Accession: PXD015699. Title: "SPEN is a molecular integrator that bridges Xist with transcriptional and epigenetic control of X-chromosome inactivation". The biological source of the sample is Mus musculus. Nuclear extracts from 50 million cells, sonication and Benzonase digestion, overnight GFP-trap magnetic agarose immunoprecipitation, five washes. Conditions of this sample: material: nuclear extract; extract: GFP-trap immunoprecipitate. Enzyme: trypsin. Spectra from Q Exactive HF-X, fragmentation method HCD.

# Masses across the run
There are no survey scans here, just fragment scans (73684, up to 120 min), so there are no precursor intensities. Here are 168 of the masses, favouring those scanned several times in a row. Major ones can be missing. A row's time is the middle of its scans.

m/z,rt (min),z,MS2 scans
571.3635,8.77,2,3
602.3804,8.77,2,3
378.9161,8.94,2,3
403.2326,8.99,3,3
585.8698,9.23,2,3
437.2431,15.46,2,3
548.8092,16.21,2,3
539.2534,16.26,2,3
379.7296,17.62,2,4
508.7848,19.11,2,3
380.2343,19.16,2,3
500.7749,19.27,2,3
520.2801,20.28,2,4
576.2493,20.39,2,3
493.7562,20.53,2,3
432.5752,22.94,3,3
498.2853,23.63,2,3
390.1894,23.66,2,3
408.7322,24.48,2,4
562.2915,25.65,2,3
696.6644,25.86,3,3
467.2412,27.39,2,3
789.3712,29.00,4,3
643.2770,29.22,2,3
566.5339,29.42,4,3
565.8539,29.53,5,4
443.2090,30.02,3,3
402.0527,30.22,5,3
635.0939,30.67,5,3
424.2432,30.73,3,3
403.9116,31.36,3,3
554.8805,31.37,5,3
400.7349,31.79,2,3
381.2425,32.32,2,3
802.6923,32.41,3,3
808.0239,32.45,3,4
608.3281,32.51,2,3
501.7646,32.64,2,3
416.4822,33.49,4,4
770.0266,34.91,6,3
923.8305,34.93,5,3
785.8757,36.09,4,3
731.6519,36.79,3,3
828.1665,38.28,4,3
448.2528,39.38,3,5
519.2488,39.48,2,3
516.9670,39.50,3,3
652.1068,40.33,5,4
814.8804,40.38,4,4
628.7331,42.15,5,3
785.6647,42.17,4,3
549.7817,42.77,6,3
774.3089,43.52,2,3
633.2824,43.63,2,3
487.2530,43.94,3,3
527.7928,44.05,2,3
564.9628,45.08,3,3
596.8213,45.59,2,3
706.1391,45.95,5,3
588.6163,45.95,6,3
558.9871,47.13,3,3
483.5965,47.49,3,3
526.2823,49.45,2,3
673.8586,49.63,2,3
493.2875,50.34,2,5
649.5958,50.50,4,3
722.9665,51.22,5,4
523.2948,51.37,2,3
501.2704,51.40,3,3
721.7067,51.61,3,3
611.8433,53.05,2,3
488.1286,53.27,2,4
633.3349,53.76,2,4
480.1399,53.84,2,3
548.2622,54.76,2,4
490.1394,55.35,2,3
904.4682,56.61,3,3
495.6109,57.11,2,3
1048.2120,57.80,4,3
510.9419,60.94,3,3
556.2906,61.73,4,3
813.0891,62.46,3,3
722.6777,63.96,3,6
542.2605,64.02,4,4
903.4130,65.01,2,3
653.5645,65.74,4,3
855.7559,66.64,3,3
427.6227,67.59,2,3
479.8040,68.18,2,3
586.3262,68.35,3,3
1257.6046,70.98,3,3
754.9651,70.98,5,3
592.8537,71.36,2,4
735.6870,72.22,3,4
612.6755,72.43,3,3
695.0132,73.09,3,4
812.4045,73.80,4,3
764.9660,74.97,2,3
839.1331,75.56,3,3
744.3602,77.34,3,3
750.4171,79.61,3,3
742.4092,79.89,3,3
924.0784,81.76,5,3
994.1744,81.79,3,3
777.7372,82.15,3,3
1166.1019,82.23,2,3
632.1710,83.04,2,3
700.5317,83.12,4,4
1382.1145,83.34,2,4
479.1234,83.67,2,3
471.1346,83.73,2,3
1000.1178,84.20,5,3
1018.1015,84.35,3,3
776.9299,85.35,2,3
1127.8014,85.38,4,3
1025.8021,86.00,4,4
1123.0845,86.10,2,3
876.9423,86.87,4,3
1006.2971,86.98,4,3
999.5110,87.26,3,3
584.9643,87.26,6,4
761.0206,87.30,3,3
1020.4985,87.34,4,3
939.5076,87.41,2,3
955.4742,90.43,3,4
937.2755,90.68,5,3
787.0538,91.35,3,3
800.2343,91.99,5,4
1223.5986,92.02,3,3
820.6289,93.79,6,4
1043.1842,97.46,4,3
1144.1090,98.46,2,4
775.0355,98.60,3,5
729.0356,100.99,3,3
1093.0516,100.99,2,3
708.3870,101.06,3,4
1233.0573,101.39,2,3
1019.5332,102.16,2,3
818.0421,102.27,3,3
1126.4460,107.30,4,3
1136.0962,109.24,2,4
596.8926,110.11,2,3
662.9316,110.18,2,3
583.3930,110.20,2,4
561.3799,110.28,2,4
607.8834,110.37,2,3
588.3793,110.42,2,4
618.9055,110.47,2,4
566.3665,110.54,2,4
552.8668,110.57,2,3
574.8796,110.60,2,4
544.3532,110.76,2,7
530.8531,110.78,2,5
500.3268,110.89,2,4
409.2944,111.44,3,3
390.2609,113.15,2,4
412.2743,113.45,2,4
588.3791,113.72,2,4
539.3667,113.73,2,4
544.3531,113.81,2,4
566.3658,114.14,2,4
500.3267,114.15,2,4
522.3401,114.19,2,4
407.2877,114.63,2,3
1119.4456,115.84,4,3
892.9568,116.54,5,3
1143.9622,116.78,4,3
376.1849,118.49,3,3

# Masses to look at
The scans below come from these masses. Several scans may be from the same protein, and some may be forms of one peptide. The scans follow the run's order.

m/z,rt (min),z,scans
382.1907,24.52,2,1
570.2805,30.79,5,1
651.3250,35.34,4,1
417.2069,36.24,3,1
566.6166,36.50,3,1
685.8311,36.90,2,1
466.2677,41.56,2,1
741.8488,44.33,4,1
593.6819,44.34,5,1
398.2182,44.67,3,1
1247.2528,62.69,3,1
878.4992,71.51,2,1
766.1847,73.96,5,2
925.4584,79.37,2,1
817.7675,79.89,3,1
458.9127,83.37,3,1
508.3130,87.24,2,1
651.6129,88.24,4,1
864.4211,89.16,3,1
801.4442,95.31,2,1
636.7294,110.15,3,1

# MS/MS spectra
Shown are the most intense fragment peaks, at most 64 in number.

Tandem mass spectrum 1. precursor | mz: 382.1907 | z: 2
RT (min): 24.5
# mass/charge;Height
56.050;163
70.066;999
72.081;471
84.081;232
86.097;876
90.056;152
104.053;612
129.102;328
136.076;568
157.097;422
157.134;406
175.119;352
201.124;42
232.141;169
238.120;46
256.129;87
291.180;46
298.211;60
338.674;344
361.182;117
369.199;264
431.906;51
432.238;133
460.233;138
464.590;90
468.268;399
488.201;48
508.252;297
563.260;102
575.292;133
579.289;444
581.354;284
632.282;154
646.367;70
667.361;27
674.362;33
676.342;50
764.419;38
Candidates:
* SPAFEGR - confident
Identified fragments:
175.119 → y1 +R
232.141 → y2 +G
361.182 → y3 +E
508.252 → y4 +F
579.289 → y5 +A
676.342 → y6 +P
338.674 → y6(2+)
256.129 → b3 +SPA
238.120 → b3-H2O
157.097 → a2
70.066 → immonium P

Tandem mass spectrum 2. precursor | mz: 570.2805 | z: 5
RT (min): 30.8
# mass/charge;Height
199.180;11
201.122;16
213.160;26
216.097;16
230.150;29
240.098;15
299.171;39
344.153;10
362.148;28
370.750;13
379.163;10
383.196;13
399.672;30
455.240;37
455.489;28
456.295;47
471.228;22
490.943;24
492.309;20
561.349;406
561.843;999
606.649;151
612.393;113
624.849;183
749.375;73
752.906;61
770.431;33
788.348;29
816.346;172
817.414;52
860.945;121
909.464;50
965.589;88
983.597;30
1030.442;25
Candidates:
* REGAGDTEVDPSEQQPQQHNLSLRR - fairly confident
Identified fragments:
624.849 → y10(2+)
752.906 → y12(2+) +QQ
860.945 → y14(2+) +SE
909.464 → y15(2+) +P
606.649 → y15(3+)
471.228 → b5
344.153 → b7(2+) +DT
816.346 → b8 +E
1030.442 → b10 +VD
399.672 → b8-H2O(2+)
788.348 → a8

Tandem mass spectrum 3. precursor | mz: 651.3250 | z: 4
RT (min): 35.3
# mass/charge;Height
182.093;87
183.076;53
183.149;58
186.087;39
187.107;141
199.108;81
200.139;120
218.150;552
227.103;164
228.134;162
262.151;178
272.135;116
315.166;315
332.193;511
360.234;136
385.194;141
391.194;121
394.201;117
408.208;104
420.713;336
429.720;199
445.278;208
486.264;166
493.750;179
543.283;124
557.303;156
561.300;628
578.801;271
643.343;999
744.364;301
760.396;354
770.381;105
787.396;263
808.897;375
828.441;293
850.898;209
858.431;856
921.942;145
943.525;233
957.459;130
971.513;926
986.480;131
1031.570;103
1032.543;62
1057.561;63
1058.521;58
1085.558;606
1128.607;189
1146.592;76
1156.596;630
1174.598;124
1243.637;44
Candidates:
* ERFEAGSKEKPLDEPEAQGLESR - fairly confident
Identified fragments:
262.151 → y2 +SR
391.194 → y3 +E
561.300 → y5 +GL
760.396 → y7 +AQ
986.480 → y9 +PE
493.750 → y9(2+)
744.364 → b13(2+)
808.897 → b14(2+) +E
921.942 → b16(2+) +PE
957.459 → b17(2+) +A
486.264 → y4-H2O
543.283 → y5-H2O
Probably co-isolated: RDTALETALNAK/2 at m/z 651.85, with y2 218.150, b2 272.135, y3 332.193, y4 445.278, b5 557.303, b7 787.396, b8 858.431, b9 971.513, y10 1031.570, b10 1085.558, y11 1146.592, b11 1156.596

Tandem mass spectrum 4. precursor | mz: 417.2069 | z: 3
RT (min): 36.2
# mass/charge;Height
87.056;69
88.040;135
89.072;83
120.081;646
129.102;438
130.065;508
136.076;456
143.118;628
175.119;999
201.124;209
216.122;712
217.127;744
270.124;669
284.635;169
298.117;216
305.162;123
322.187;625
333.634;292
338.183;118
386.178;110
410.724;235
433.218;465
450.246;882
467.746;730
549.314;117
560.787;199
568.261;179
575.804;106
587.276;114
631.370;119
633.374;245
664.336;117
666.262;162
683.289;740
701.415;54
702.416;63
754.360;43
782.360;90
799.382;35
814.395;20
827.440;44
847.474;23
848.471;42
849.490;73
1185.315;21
Candidates:
* EWNRDVQFR - confident
Identified fragments:
175.119 → y1 +R
322.187 → y2 +F
450.246 → y3 +Q
549.314 → y4 +V
664.336 → y5 +D
410.724 → y6(2+) +R
467.746 → y7(2+) +N
560.787 → y8(2+) +W
305.162 → y2-NH3
433.218 → y3-NH3
298.117 → b2-H2O
568.261 → b4-H2O
284.635 → b4-H2O(2+)
683.289 → b5-H2O
782.360 → b6-H2O
386.178 → internal-NRD
87.056 → immonium N
88.040 → immonium D
120.081 → immonium F

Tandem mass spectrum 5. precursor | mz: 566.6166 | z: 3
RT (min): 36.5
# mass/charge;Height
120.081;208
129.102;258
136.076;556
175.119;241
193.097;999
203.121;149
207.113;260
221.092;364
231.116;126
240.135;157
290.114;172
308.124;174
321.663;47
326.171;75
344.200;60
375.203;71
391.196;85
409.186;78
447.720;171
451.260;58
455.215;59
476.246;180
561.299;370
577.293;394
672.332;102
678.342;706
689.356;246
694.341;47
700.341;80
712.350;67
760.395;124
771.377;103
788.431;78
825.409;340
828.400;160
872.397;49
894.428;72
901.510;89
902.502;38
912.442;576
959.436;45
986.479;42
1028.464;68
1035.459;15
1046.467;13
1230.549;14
Compared with scan 3, the neutral mass is about 904.44 Da lighter. Recurring here: that scan's y3, y5, y7 and y9.
Candidates:
* EKPLDEPEAQGLESR - confident
Identified fragments:
175.119 → y1 +R
391.196 → y3 +ES
561.299 → y5 +GL
689.356 → y6 +Q
760.395 → y7 +A
986.479 → y9 +PE
1230.549 → y11 +DE
672.332 → y12(2+) +L
712.350 → b6
240.135 → b2-H2O
451.260 → b4-NH3
694.341 → b6-H2O

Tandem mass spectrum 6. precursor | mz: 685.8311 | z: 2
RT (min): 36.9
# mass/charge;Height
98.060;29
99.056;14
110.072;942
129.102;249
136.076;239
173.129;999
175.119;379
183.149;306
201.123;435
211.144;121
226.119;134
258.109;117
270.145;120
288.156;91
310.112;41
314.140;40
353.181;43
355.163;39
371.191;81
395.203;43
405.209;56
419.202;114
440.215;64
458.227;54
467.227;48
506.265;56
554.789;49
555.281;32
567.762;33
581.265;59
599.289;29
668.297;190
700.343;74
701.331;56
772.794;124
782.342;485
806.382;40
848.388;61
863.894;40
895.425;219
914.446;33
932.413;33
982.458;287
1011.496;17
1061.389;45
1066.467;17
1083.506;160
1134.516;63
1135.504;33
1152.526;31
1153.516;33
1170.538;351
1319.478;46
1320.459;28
Candidates:
* SLSTSINSNYER - confident
Identified fragments:
175.119 → y1 +R
467.227 → y3 +YE
581.265 → y4 +N
668.297 → y5 +S
782.342 → y6 +N
895.425 → y7 +I
982.458 → y8 +S
1083.506 → y9 +T
1170.538 → y10 +S
201.123 → b2 +SL
288.156 → b3 +S
1152.526 → y10-H2O
1153.516 → y10-NH3
270.145 → b3-H2O
371.191 → b4-H2O
458.227 → b5-H2O
173.129 → a2
136.076 → immonium Y

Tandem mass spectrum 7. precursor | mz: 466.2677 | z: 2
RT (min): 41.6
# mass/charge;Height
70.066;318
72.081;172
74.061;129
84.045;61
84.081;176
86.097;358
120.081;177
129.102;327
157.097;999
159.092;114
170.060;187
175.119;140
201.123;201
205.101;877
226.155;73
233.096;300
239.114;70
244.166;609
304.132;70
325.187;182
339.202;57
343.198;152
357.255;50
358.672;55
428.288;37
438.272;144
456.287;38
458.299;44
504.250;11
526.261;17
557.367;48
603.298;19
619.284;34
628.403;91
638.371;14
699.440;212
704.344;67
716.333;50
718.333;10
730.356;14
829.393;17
Candidates:
* TMAAVTIPK - confident
Identified fragments:
244.166 → y2 +PK
458.299 → y4 +TI
557.367 → y5 +V
628.403 → y6 +A
699.440 → y7 +A
233.096 → b2 +TM
304.132 → b3 +A
129.102 → y1-H2O
226.155 → y2-H2O
74.061 → a1
205.101 → a2
201.123 → internal-VT
343.198 → internal-AAVT
70.066 → immonium P
72.081 → immonium V
84.081 → immonium K-NH3
86.097 → immonium L/I

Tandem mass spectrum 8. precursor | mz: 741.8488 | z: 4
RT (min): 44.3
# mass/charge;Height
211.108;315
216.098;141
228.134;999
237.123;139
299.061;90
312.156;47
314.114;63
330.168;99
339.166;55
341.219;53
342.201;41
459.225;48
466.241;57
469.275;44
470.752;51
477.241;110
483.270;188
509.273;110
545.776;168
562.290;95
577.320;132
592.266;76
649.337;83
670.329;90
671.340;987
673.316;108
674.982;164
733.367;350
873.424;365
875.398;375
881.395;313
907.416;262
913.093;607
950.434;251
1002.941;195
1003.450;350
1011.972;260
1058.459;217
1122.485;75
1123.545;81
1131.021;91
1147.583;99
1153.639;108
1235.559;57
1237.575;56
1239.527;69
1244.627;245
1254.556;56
Candidates:
* VQIDTFKQNESGDYSEHLHSASCQIK - fairly confident
Identified fragments:
649.337 → y6
873.424 → y8 +HS
562.290 → y10(2+) +HL
670.329 → y12(2+) +SE
881.395 → y16(2+)
1002.941 → y18(2+) +NE
1131.021 → y20(2+) +KQ
875.398 → y23(3+) +DTF
913.093 → y24(3+) +I
228.134 → b2 +VQ
341.219 → b3 +I
1237.575 → b22(2+)
1058.459 → y19-NH3(2+)
211.108 → b2-NH3
312.156 → internal-IDT-H2O
330.168 → internal-IDT
1003.450 → y18(2+)+i

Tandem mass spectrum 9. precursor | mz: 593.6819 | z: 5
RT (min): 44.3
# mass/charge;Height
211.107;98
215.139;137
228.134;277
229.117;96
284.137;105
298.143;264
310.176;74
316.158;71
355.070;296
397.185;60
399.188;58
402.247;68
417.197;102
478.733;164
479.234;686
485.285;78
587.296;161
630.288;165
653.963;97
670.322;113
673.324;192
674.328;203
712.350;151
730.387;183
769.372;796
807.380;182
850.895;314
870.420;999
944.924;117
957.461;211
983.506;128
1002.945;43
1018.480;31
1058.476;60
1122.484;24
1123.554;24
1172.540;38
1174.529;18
Same neutral mass as scan 8, in a different charge state and at about the same time. The peaks in common include scan 8's b2, y12(2+) and y18(2+).
Candidates:
* VQIDTFKQNESGDYSEHLHSASCQIK - tentative
Identified fragments:
1123.554 → y10
670.322 → y12(2+) +SE
1002.945 → y18(2+)
228.134 → b2 +VQ
674.328 → b12(2+)
1058.476 → y19-NH3(2+)
1122.484 → y20-NH3(2+)
211.107 → b2-NH3
Probably co-isolated: DSLTGSSDLYK/2 at m/z 593.28, with y2 310.176, b4 417.197, y6 712.350, y7 769.372, y8 870.420, y9 983.506

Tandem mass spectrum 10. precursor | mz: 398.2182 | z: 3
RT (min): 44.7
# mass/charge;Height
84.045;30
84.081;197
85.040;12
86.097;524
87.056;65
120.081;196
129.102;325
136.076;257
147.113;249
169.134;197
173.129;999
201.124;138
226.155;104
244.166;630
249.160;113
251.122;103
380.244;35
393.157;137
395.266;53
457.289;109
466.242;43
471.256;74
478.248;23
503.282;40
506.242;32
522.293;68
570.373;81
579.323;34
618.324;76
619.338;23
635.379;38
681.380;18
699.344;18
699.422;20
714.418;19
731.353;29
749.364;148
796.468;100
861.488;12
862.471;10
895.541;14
Candidates:
* SIMFNLKDPK - tentative
* SLMFNLKDPK - tentative
Mass alone cannot separate the I and L versions.
Identified fragments, taking the likeliest candidate:
147.113 → y1 +K
244.166 → y2 +P
714.418 → y6
861.488 → y7 +F
201.124 → b2 +SI
129.102 → y1-H2O
226.155 → y2-H2O
466.242 → b8-H2O(2+)
173.129 → a2
393.157 → internal-MFN
471.256 → internal-NLKD
506.242 → internal-IMFN
84.081 → immonium K-NH3
86.097 → immonium L/I
87.056 → immonium N
120.081 → immonium F

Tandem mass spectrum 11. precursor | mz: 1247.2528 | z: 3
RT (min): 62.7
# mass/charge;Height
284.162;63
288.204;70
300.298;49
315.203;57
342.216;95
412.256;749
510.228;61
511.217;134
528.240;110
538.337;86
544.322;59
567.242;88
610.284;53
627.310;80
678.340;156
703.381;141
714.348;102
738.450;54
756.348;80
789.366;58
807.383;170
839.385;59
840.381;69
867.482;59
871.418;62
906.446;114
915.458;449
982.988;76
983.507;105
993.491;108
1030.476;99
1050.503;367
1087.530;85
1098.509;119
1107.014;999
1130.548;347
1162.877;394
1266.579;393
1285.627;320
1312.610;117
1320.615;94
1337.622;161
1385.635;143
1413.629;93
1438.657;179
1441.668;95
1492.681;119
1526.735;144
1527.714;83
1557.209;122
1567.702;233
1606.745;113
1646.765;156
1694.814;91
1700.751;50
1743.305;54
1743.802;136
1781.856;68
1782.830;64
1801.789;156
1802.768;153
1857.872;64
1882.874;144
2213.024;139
Candidates:
* KNVPVSLEDSSEPTSSTVTDVETASEGSVESSSEIR - leaning
* VGANGEVETLEQGELPPQEDSSWQKDPDYQPPAK via the M+1 peak - doubtful
The evidence is split between these peptides.
Identified fragments, taking the likeliest candidate:
288.204 → y2 +IR
678.340 → y6
807.383 → y7 +E
906.446 → y8 +V
993.491 → y9 +S
1050.503 → y10 +G
1266.579 → y12 +SE
1337.622 → y13 +A
1438.657 → y14 +T
1567.702 → y15 +E
1882.874 → y18 +TDV
342.216 → b3 +KNV
538.337 → b5 +PV
738.450 → b7 +SL
867.482 → b8 +E
1285.627 → b12
1857.872 → b18
789.366 → y7-H2O
1320.615 → y13-NH3
1492.681 → y29-H2O(2+)
871.418 → b17-NH3(2+)
284.162 → internal-PVS

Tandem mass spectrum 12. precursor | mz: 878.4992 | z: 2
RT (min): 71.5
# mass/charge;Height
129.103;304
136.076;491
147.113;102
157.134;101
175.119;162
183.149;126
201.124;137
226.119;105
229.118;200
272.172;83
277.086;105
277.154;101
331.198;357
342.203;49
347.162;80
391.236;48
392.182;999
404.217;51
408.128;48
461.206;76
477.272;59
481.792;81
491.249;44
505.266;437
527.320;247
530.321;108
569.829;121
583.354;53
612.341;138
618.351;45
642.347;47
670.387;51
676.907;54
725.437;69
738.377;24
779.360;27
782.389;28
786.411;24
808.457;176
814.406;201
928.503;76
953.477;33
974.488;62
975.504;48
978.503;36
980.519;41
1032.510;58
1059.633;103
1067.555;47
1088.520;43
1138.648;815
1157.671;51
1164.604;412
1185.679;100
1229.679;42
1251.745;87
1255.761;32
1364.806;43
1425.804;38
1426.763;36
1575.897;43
Candidates:
* DLYLIPLSAKDPVPSK - confident
Identified fragments:
147.113 → y1 +K
331.198 → y3 +PS
527.320 → y5 +PV
642.347 → y6 +D
928.503 → y9 +SAK
1138.648 → y11 +PL
569.829 → y11(2+)
1364.806 → y13 +LI
229.118 → b2 +DL
392.182 → b3 +Y
505.266 → b4 +L
618.351 → b5 +I
1229.679 → b11
1425.804 → b13 +PV
129.103 → y1-H2O
201.124 → a2
477.272 → a4
277.154 → internal-LY
136.076 → immonium Y

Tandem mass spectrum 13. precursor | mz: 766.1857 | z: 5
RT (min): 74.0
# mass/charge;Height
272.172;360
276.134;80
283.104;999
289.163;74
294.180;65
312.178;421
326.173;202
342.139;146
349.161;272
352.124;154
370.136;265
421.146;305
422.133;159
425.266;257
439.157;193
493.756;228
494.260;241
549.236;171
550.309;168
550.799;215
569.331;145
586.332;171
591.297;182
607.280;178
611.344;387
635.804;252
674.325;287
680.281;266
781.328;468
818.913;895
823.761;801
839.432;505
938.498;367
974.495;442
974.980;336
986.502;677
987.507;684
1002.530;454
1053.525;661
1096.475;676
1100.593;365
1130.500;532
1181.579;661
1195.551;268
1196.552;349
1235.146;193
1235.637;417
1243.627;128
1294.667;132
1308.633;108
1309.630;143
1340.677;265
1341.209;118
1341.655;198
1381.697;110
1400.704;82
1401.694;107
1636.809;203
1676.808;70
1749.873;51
Candidates:
* EGNSSPNHPVEPLPLGSDHLLPSASIQDAQQWLHR - fairly confident
Identified fragments:
312.178 → y2 +HR
425.266 → y3 +L
611.344 → y4 +W
938.498 → y7 +AQQ
1053.525 → y8 +D
1181.579 → y9 +Q
591.297 → y9(2+)
1294.667 → y10 +I
1381.697 → y11 +S
1636.809 → y14 +PSA
818.913 → y14(2+)
1235.146 → y22(2+)
823.761 → y22(3+)
283.104 → b3-H2O
370.136 → b4-H2O
1130.500 → b11-H2O
326.173 → internal-PVE
349.161 → internal-PNH
674.325 → internal-PNHPVE
1235.637 → y22(2+)+i

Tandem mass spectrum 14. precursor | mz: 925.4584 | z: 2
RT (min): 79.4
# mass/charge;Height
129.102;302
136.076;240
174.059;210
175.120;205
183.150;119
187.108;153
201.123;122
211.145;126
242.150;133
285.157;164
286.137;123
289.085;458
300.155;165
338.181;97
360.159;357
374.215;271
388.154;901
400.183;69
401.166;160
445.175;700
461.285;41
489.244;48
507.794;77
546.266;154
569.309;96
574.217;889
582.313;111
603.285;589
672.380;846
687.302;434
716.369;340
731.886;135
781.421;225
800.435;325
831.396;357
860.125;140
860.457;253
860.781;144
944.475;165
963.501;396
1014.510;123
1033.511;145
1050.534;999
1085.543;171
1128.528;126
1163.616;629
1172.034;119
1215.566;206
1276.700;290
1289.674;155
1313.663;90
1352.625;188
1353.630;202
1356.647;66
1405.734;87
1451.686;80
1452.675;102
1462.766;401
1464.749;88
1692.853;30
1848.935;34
Candidates:
* (ac)-MDVGELLSYQPNRGTK - confident
Identified fragments:
461.285 → y4
672.380 → y6 +PN
800.435 → y7 +Q
963.501 → y8 +Y
1050.534 → y9 +S
1163.616 → y10 +L
582.313 → y10(2+)
1276.700 → y11 +L
1405.734 → y12 +E
1462.766 → y13 +G
731.886 → y13(2+)
781.421 → y14(2+) +V
174.059 → b1 +(ac)-M
289.085 → b2 +D
388.154 → b3 +V
445.175 → b4 +G
574.217 → b5 +E
687.302 → b6 +L
129.102 → y1-H2O
1033.511 → y9-NH3
360.159 → a3
201.123 → internal-LS
401.166 → internal-DVGE
136.076 → immonium Y
Probably co-isolated: ADLMDRLQAALDNEAGGRPAM(ox)EPGNGSLDLGGDAAGR/4 at m/z 925.19, with y1 175.120, b3 300.155, y4 374.215, y5 489.244, y6 546.266, y7 603.285, y8 716.369, y9 831.396, y10 944.475, b9 1014.510, b10 1085.543, y15 1356.647

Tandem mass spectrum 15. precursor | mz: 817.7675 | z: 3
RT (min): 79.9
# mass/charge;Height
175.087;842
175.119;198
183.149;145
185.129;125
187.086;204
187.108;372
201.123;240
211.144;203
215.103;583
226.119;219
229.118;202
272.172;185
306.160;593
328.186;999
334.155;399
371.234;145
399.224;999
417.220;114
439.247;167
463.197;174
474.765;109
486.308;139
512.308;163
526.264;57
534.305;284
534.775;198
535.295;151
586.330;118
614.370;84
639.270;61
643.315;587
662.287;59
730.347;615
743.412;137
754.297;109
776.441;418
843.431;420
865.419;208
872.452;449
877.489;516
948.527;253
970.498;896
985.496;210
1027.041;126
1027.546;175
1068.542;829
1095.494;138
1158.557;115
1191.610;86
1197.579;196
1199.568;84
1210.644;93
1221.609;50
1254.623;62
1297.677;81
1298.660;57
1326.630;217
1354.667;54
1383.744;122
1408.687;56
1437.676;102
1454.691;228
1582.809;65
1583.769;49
Candidates:
* DVLALPIFKQEEPQLSPENGAR - confident
Identified fragments:
175.119 → y1 +R
417.220 → y4 +NGA
643.315 → y6 +PE
730.347 → y7 +S
843.431 → y8 +L
1068.542 → y10 +PQ
534.775 → y10(2+)
1197.579 → y11 +E
1326.630 → y12 +E
1454.691 → y13 +Q
970.498 → y17(2+)
1027.041 → y18(2+) +L
215.103 → b2 +DV
328.186 → b3 +L
399.224 → b4 +A
512.308 → b5 +L
1383.744 → b12
526.264 → y10-NH3(2+)
187.108 → a2
183.149 → internal-LP-CO
185.129 → internal-LA
201.123 → internal-LS
211.144 → internal-LP
226.119 → internal-PQ
486.308 → internal-PIFK
614.370 → internal-PIFKQ
743.412 → internal-PIFKQE
1027.546 → y18(2+)+i

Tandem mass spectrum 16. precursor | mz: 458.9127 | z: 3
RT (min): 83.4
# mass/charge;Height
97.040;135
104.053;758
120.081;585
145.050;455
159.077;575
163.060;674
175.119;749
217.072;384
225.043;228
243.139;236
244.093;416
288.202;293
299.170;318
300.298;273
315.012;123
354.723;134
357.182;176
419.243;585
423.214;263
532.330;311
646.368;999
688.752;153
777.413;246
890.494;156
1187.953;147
Candidates:
* GEGLQLMNLMLR - confident
Identified fragments:
175.119 → y1 +R
288.202 → y2 +L
419.243 → y3 +M
532.330 → y4 +L
646.368 → y5 +N
777.413 → y6 +M
890.494 → y7 +L
244.093 → b3 +GEG
357.182 → b4 +L
159.077 → a2
299.170 → internal-GLQ
104.053 → immonium M

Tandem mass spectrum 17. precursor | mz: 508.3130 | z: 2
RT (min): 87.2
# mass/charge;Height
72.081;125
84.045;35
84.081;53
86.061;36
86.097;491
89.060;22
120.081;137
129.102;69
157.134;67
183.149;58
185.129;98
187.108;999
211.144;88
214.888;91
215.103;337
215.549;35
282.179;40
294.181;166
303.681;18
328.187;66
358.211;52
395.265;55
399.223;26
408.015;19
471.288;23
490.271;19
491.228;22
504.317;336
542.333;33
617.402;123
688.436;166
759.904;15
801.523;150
Against scan 15, this peptide measures about 1435.67 Da lighter. Shared peaks include scan 15's b2, b3 and b4.
Candidates:
* DVLALPIFK - confident
Identified fragments:
294.181 → y2 +FK
504.317 → y4 +PI
617.402 → y5 +L
688.436 → y6 +A
801.523 → y7 +L
215.103 → b2 +DV
328.187 → b3 +L
399.223 → b4 +A
129.102 → y1-H2O
187.108 → a2
157.134 → internal-LA-CO
183.149 → internal-LP-CO
185.129 → internal-LA
211.144 → internal-LP
282.179 → internal-ALP
358.211 → internal-PIF
395.265 → internal-LALP
72.081 → immonium V
84.081 → immonium K-NH3
86.097 → immonium L/I
120.081 → immonium F

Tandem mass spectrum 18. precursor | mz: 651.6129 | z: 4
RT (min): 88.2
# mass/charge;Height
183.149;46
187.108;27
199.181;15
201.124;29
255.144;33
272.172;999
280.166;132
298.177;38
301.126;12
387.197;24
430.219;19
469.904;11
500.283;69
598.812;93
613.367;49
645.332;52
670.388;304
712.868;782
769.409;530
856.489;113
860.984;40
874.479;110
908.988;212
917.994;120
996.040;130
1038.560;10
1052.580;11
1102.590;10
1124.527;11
Candidates:
* WSRPGDRILDIDIPLSVGILDPR - confident
Identified fragments:
272.172 → y2 +PR
387.197 → y3 +D
500.283 → y4 +L
613.367 → y5 +I
670.388 → y6 +G
856.489 → y8 +SV
430.219 → b3 +WSR
598.812 → b10(2+)
712.868 → b12(2+) +ID
769.409 → b13(2+) +I
874.479 → b15(2+) +PL
917.994 → b16(2+) +S
996.040 → b18(2+) +VG
1052.580 → b19(2+) +I
255.144 → y2-NH3
908.988 → b16-H2O(2+)
187.108 → internal-SV
201.124 → internal-LS
280.166 → internal-PLS-H2O
298.177 → internal-PLS

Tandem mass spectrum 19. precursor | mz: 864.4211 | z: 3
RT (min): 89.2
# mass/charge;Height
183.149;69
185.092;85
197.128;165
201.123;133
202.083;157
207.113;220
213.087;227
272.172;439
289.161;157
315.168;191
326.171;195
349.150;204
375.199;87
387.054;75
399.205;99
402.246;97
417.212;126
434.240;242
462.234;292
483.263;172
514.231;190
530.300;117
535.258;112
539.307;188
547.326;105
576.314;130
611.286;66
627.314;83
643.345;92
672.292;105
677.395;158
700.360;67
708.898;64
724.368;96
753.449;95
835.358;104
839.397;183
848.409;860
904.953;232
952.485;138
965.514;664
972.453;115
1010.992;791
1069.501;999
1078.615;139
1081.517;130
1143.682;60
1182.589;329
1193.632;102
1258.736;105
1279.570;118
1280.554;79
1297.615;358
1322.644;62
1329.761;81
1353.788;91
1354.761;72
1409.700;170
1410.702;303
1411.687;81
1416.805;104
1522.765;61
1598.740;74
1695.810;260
Candidates:
* AYPVSGCLDYLSEDLPDTIHIGGR - fairly confident
Identified fragments:
289.161 → y3 +GGR
402.246 → y4 +I
539.307 → y5 +H
753.449 → y7 +TI
965.514 → y9 +PD
483.263 → y9(2+)
1078.615 → y10 +L
1193.632 → y11 +D
1322.644 → y12 +E
1409.700 → y13 +S
1522.765 → y14 +L
207.113 → a2

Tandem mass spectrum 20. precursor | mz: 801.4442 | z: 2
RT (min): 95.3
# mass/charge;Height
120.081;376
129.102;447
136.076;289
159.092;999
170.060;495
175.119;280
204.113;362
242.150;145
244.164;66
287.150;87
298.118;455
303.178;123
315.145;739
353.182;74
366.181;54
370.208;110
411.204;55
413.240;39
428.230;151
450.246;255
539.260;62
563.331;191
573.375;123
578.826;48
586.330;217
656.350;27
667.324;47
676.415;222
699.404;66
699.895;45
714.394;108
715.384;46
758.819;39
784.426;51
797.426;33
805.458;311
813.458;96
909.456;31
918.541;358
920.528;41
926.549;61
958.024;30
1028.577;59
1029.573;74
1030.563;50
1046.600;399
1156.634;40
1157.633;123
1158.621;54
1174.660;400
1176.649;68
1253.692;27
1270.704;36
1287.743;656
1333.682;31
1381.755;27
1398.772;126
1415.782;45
Candidates:
* WQLQQLELLFQR - confident
Identified fragments:
175.119 → y1 +R
303.178 → y2 +Q
450.246 → y3 +F
563.331 → y4 +L
676.415 → y5 +L
805.458 → y6 +E
918.541 → y7 +L
1046.600 → y8 +Q
1174.660 → y9 +Q
1287.743 → y10 +L
315.145 → b2 +WQ
428.230 → b3 +L
797.426 → b6 +QQL
1029.573 → y8-NH3
1157.633 → y9-NH3
578.826 → y9-H2O(2+)
1398.772 → y11-NH3
699.404 → y11-H2O(2+)
699.895 → y11-NH3(2+)
298.118 → b2-NH3
411.204 → b3-NH3
539.260 → b4-NH3
667.324 → b5-NH3
909.456 → b7-NH3
287.150 → a2
242.150 → internal-QL
370.208 → internal-QLQ
120.081 → immonium F
159.092 → immonium W

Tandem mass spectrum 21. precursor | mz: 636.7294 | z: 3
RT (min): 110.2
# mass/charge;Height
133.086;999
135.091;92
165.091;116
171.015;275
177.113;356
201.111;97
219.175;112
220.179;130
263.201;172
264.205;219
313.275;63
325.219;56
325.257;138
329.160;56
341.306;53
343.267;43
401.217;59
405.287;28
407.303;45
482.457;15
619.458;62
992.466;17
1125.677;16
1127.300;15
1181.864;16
Candidates: unknown

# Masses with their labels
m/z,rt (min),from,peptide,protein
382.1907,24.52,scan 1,SPAFEGR,Dido1
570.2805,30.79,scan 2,REGAGDTEVDPSEQQPQQHNLSLRR,Dido1
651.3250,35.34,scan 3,ERFEAGSKEKPLDEPEAQGLESR,Dido1
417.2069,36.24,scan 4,EWNRDVQFR,Srp19
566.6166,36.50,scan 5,EKPLDEPEAQGLESR,Dido1
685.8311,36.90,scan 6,SLSTSINSNYER,Rnf168
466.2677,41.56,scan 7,TMAAVTIPK,Dido1
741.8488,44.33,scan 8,VQIDTFKQNESGDYSEHLHSASCQIK,Tfcp2l1
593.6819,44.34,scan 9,VQIDTFKQNESGDYSEHLHSASCQIK (uncertain),"Tfcp2l1, if the peptide is right"
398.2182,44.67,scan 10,SIMFNLKDPK (I or L uncertain),Dido1
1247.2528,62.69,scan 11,KNVPVSLEDSSEPTSSTVTDVETASEGSVESSSEIR (uncertain),"Dido1, if the peptide is right"
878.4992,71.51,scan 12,DLYLIPLSAKDPVPSK,Dido1
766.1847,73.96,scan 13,EGNSSPNHPVEPLPLGSDHLLPSASIQDAQQWLHR,Tfcp2l1
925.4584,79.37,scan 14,(ac)-MDVGELLSYQPNRGTK,Ctnnbl1
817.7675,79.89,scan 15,DVLALPIFKQEEPQLSPENGAR,Tfcp2l1
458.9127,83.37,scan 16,GEGLQLMNLMLR,Ctnnbl1
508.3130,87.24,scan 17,DVLALPIFK,Tfcp2l1 (or a close relative)
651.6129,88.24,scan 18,WSRPGDRILDIDIPLSVGILDPR,Tfcp2l1
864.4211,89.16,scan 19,AYPVSGCLDYLSEDLPDTIHIGGR,Dido1
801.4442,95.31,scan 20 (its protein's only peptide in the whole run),WQLQQLELLFQR,Rhox1 (rests on one peptide)
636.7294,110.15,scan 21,no label,-

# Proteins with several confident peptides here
- Scans 1, 2, 3, 5, 7, 10, 12 and 19: 8 peptides of Death-inducer obliterator 1 (Dido1, Q8C9B9). These scans cover residues 37-61, 540-548, 724-733, 1068-1091, 1153-1168, 2092-2098 and 2101-2123 of its 2256 residues. Scan 11 may belong here too.
- Scans 8, 13, 15, 17 and 18: 5 peptides of Transcription factor CP2-like protein 1 (Tfcp2l1, Q3UNW5). These scans cover residues 22-43, 122-144, 191-216 and 286-320 of its 479 residues. 1 of the peptides could also come from a close relative. Scan 9 may belong here too.
- Scans 14 and 16: 2 peptides of Beta-catenin-like protein 1 (Ctnnbl1, Q9CWL8). These scans cover residues 1-16 and 333-344 of its 563 residues.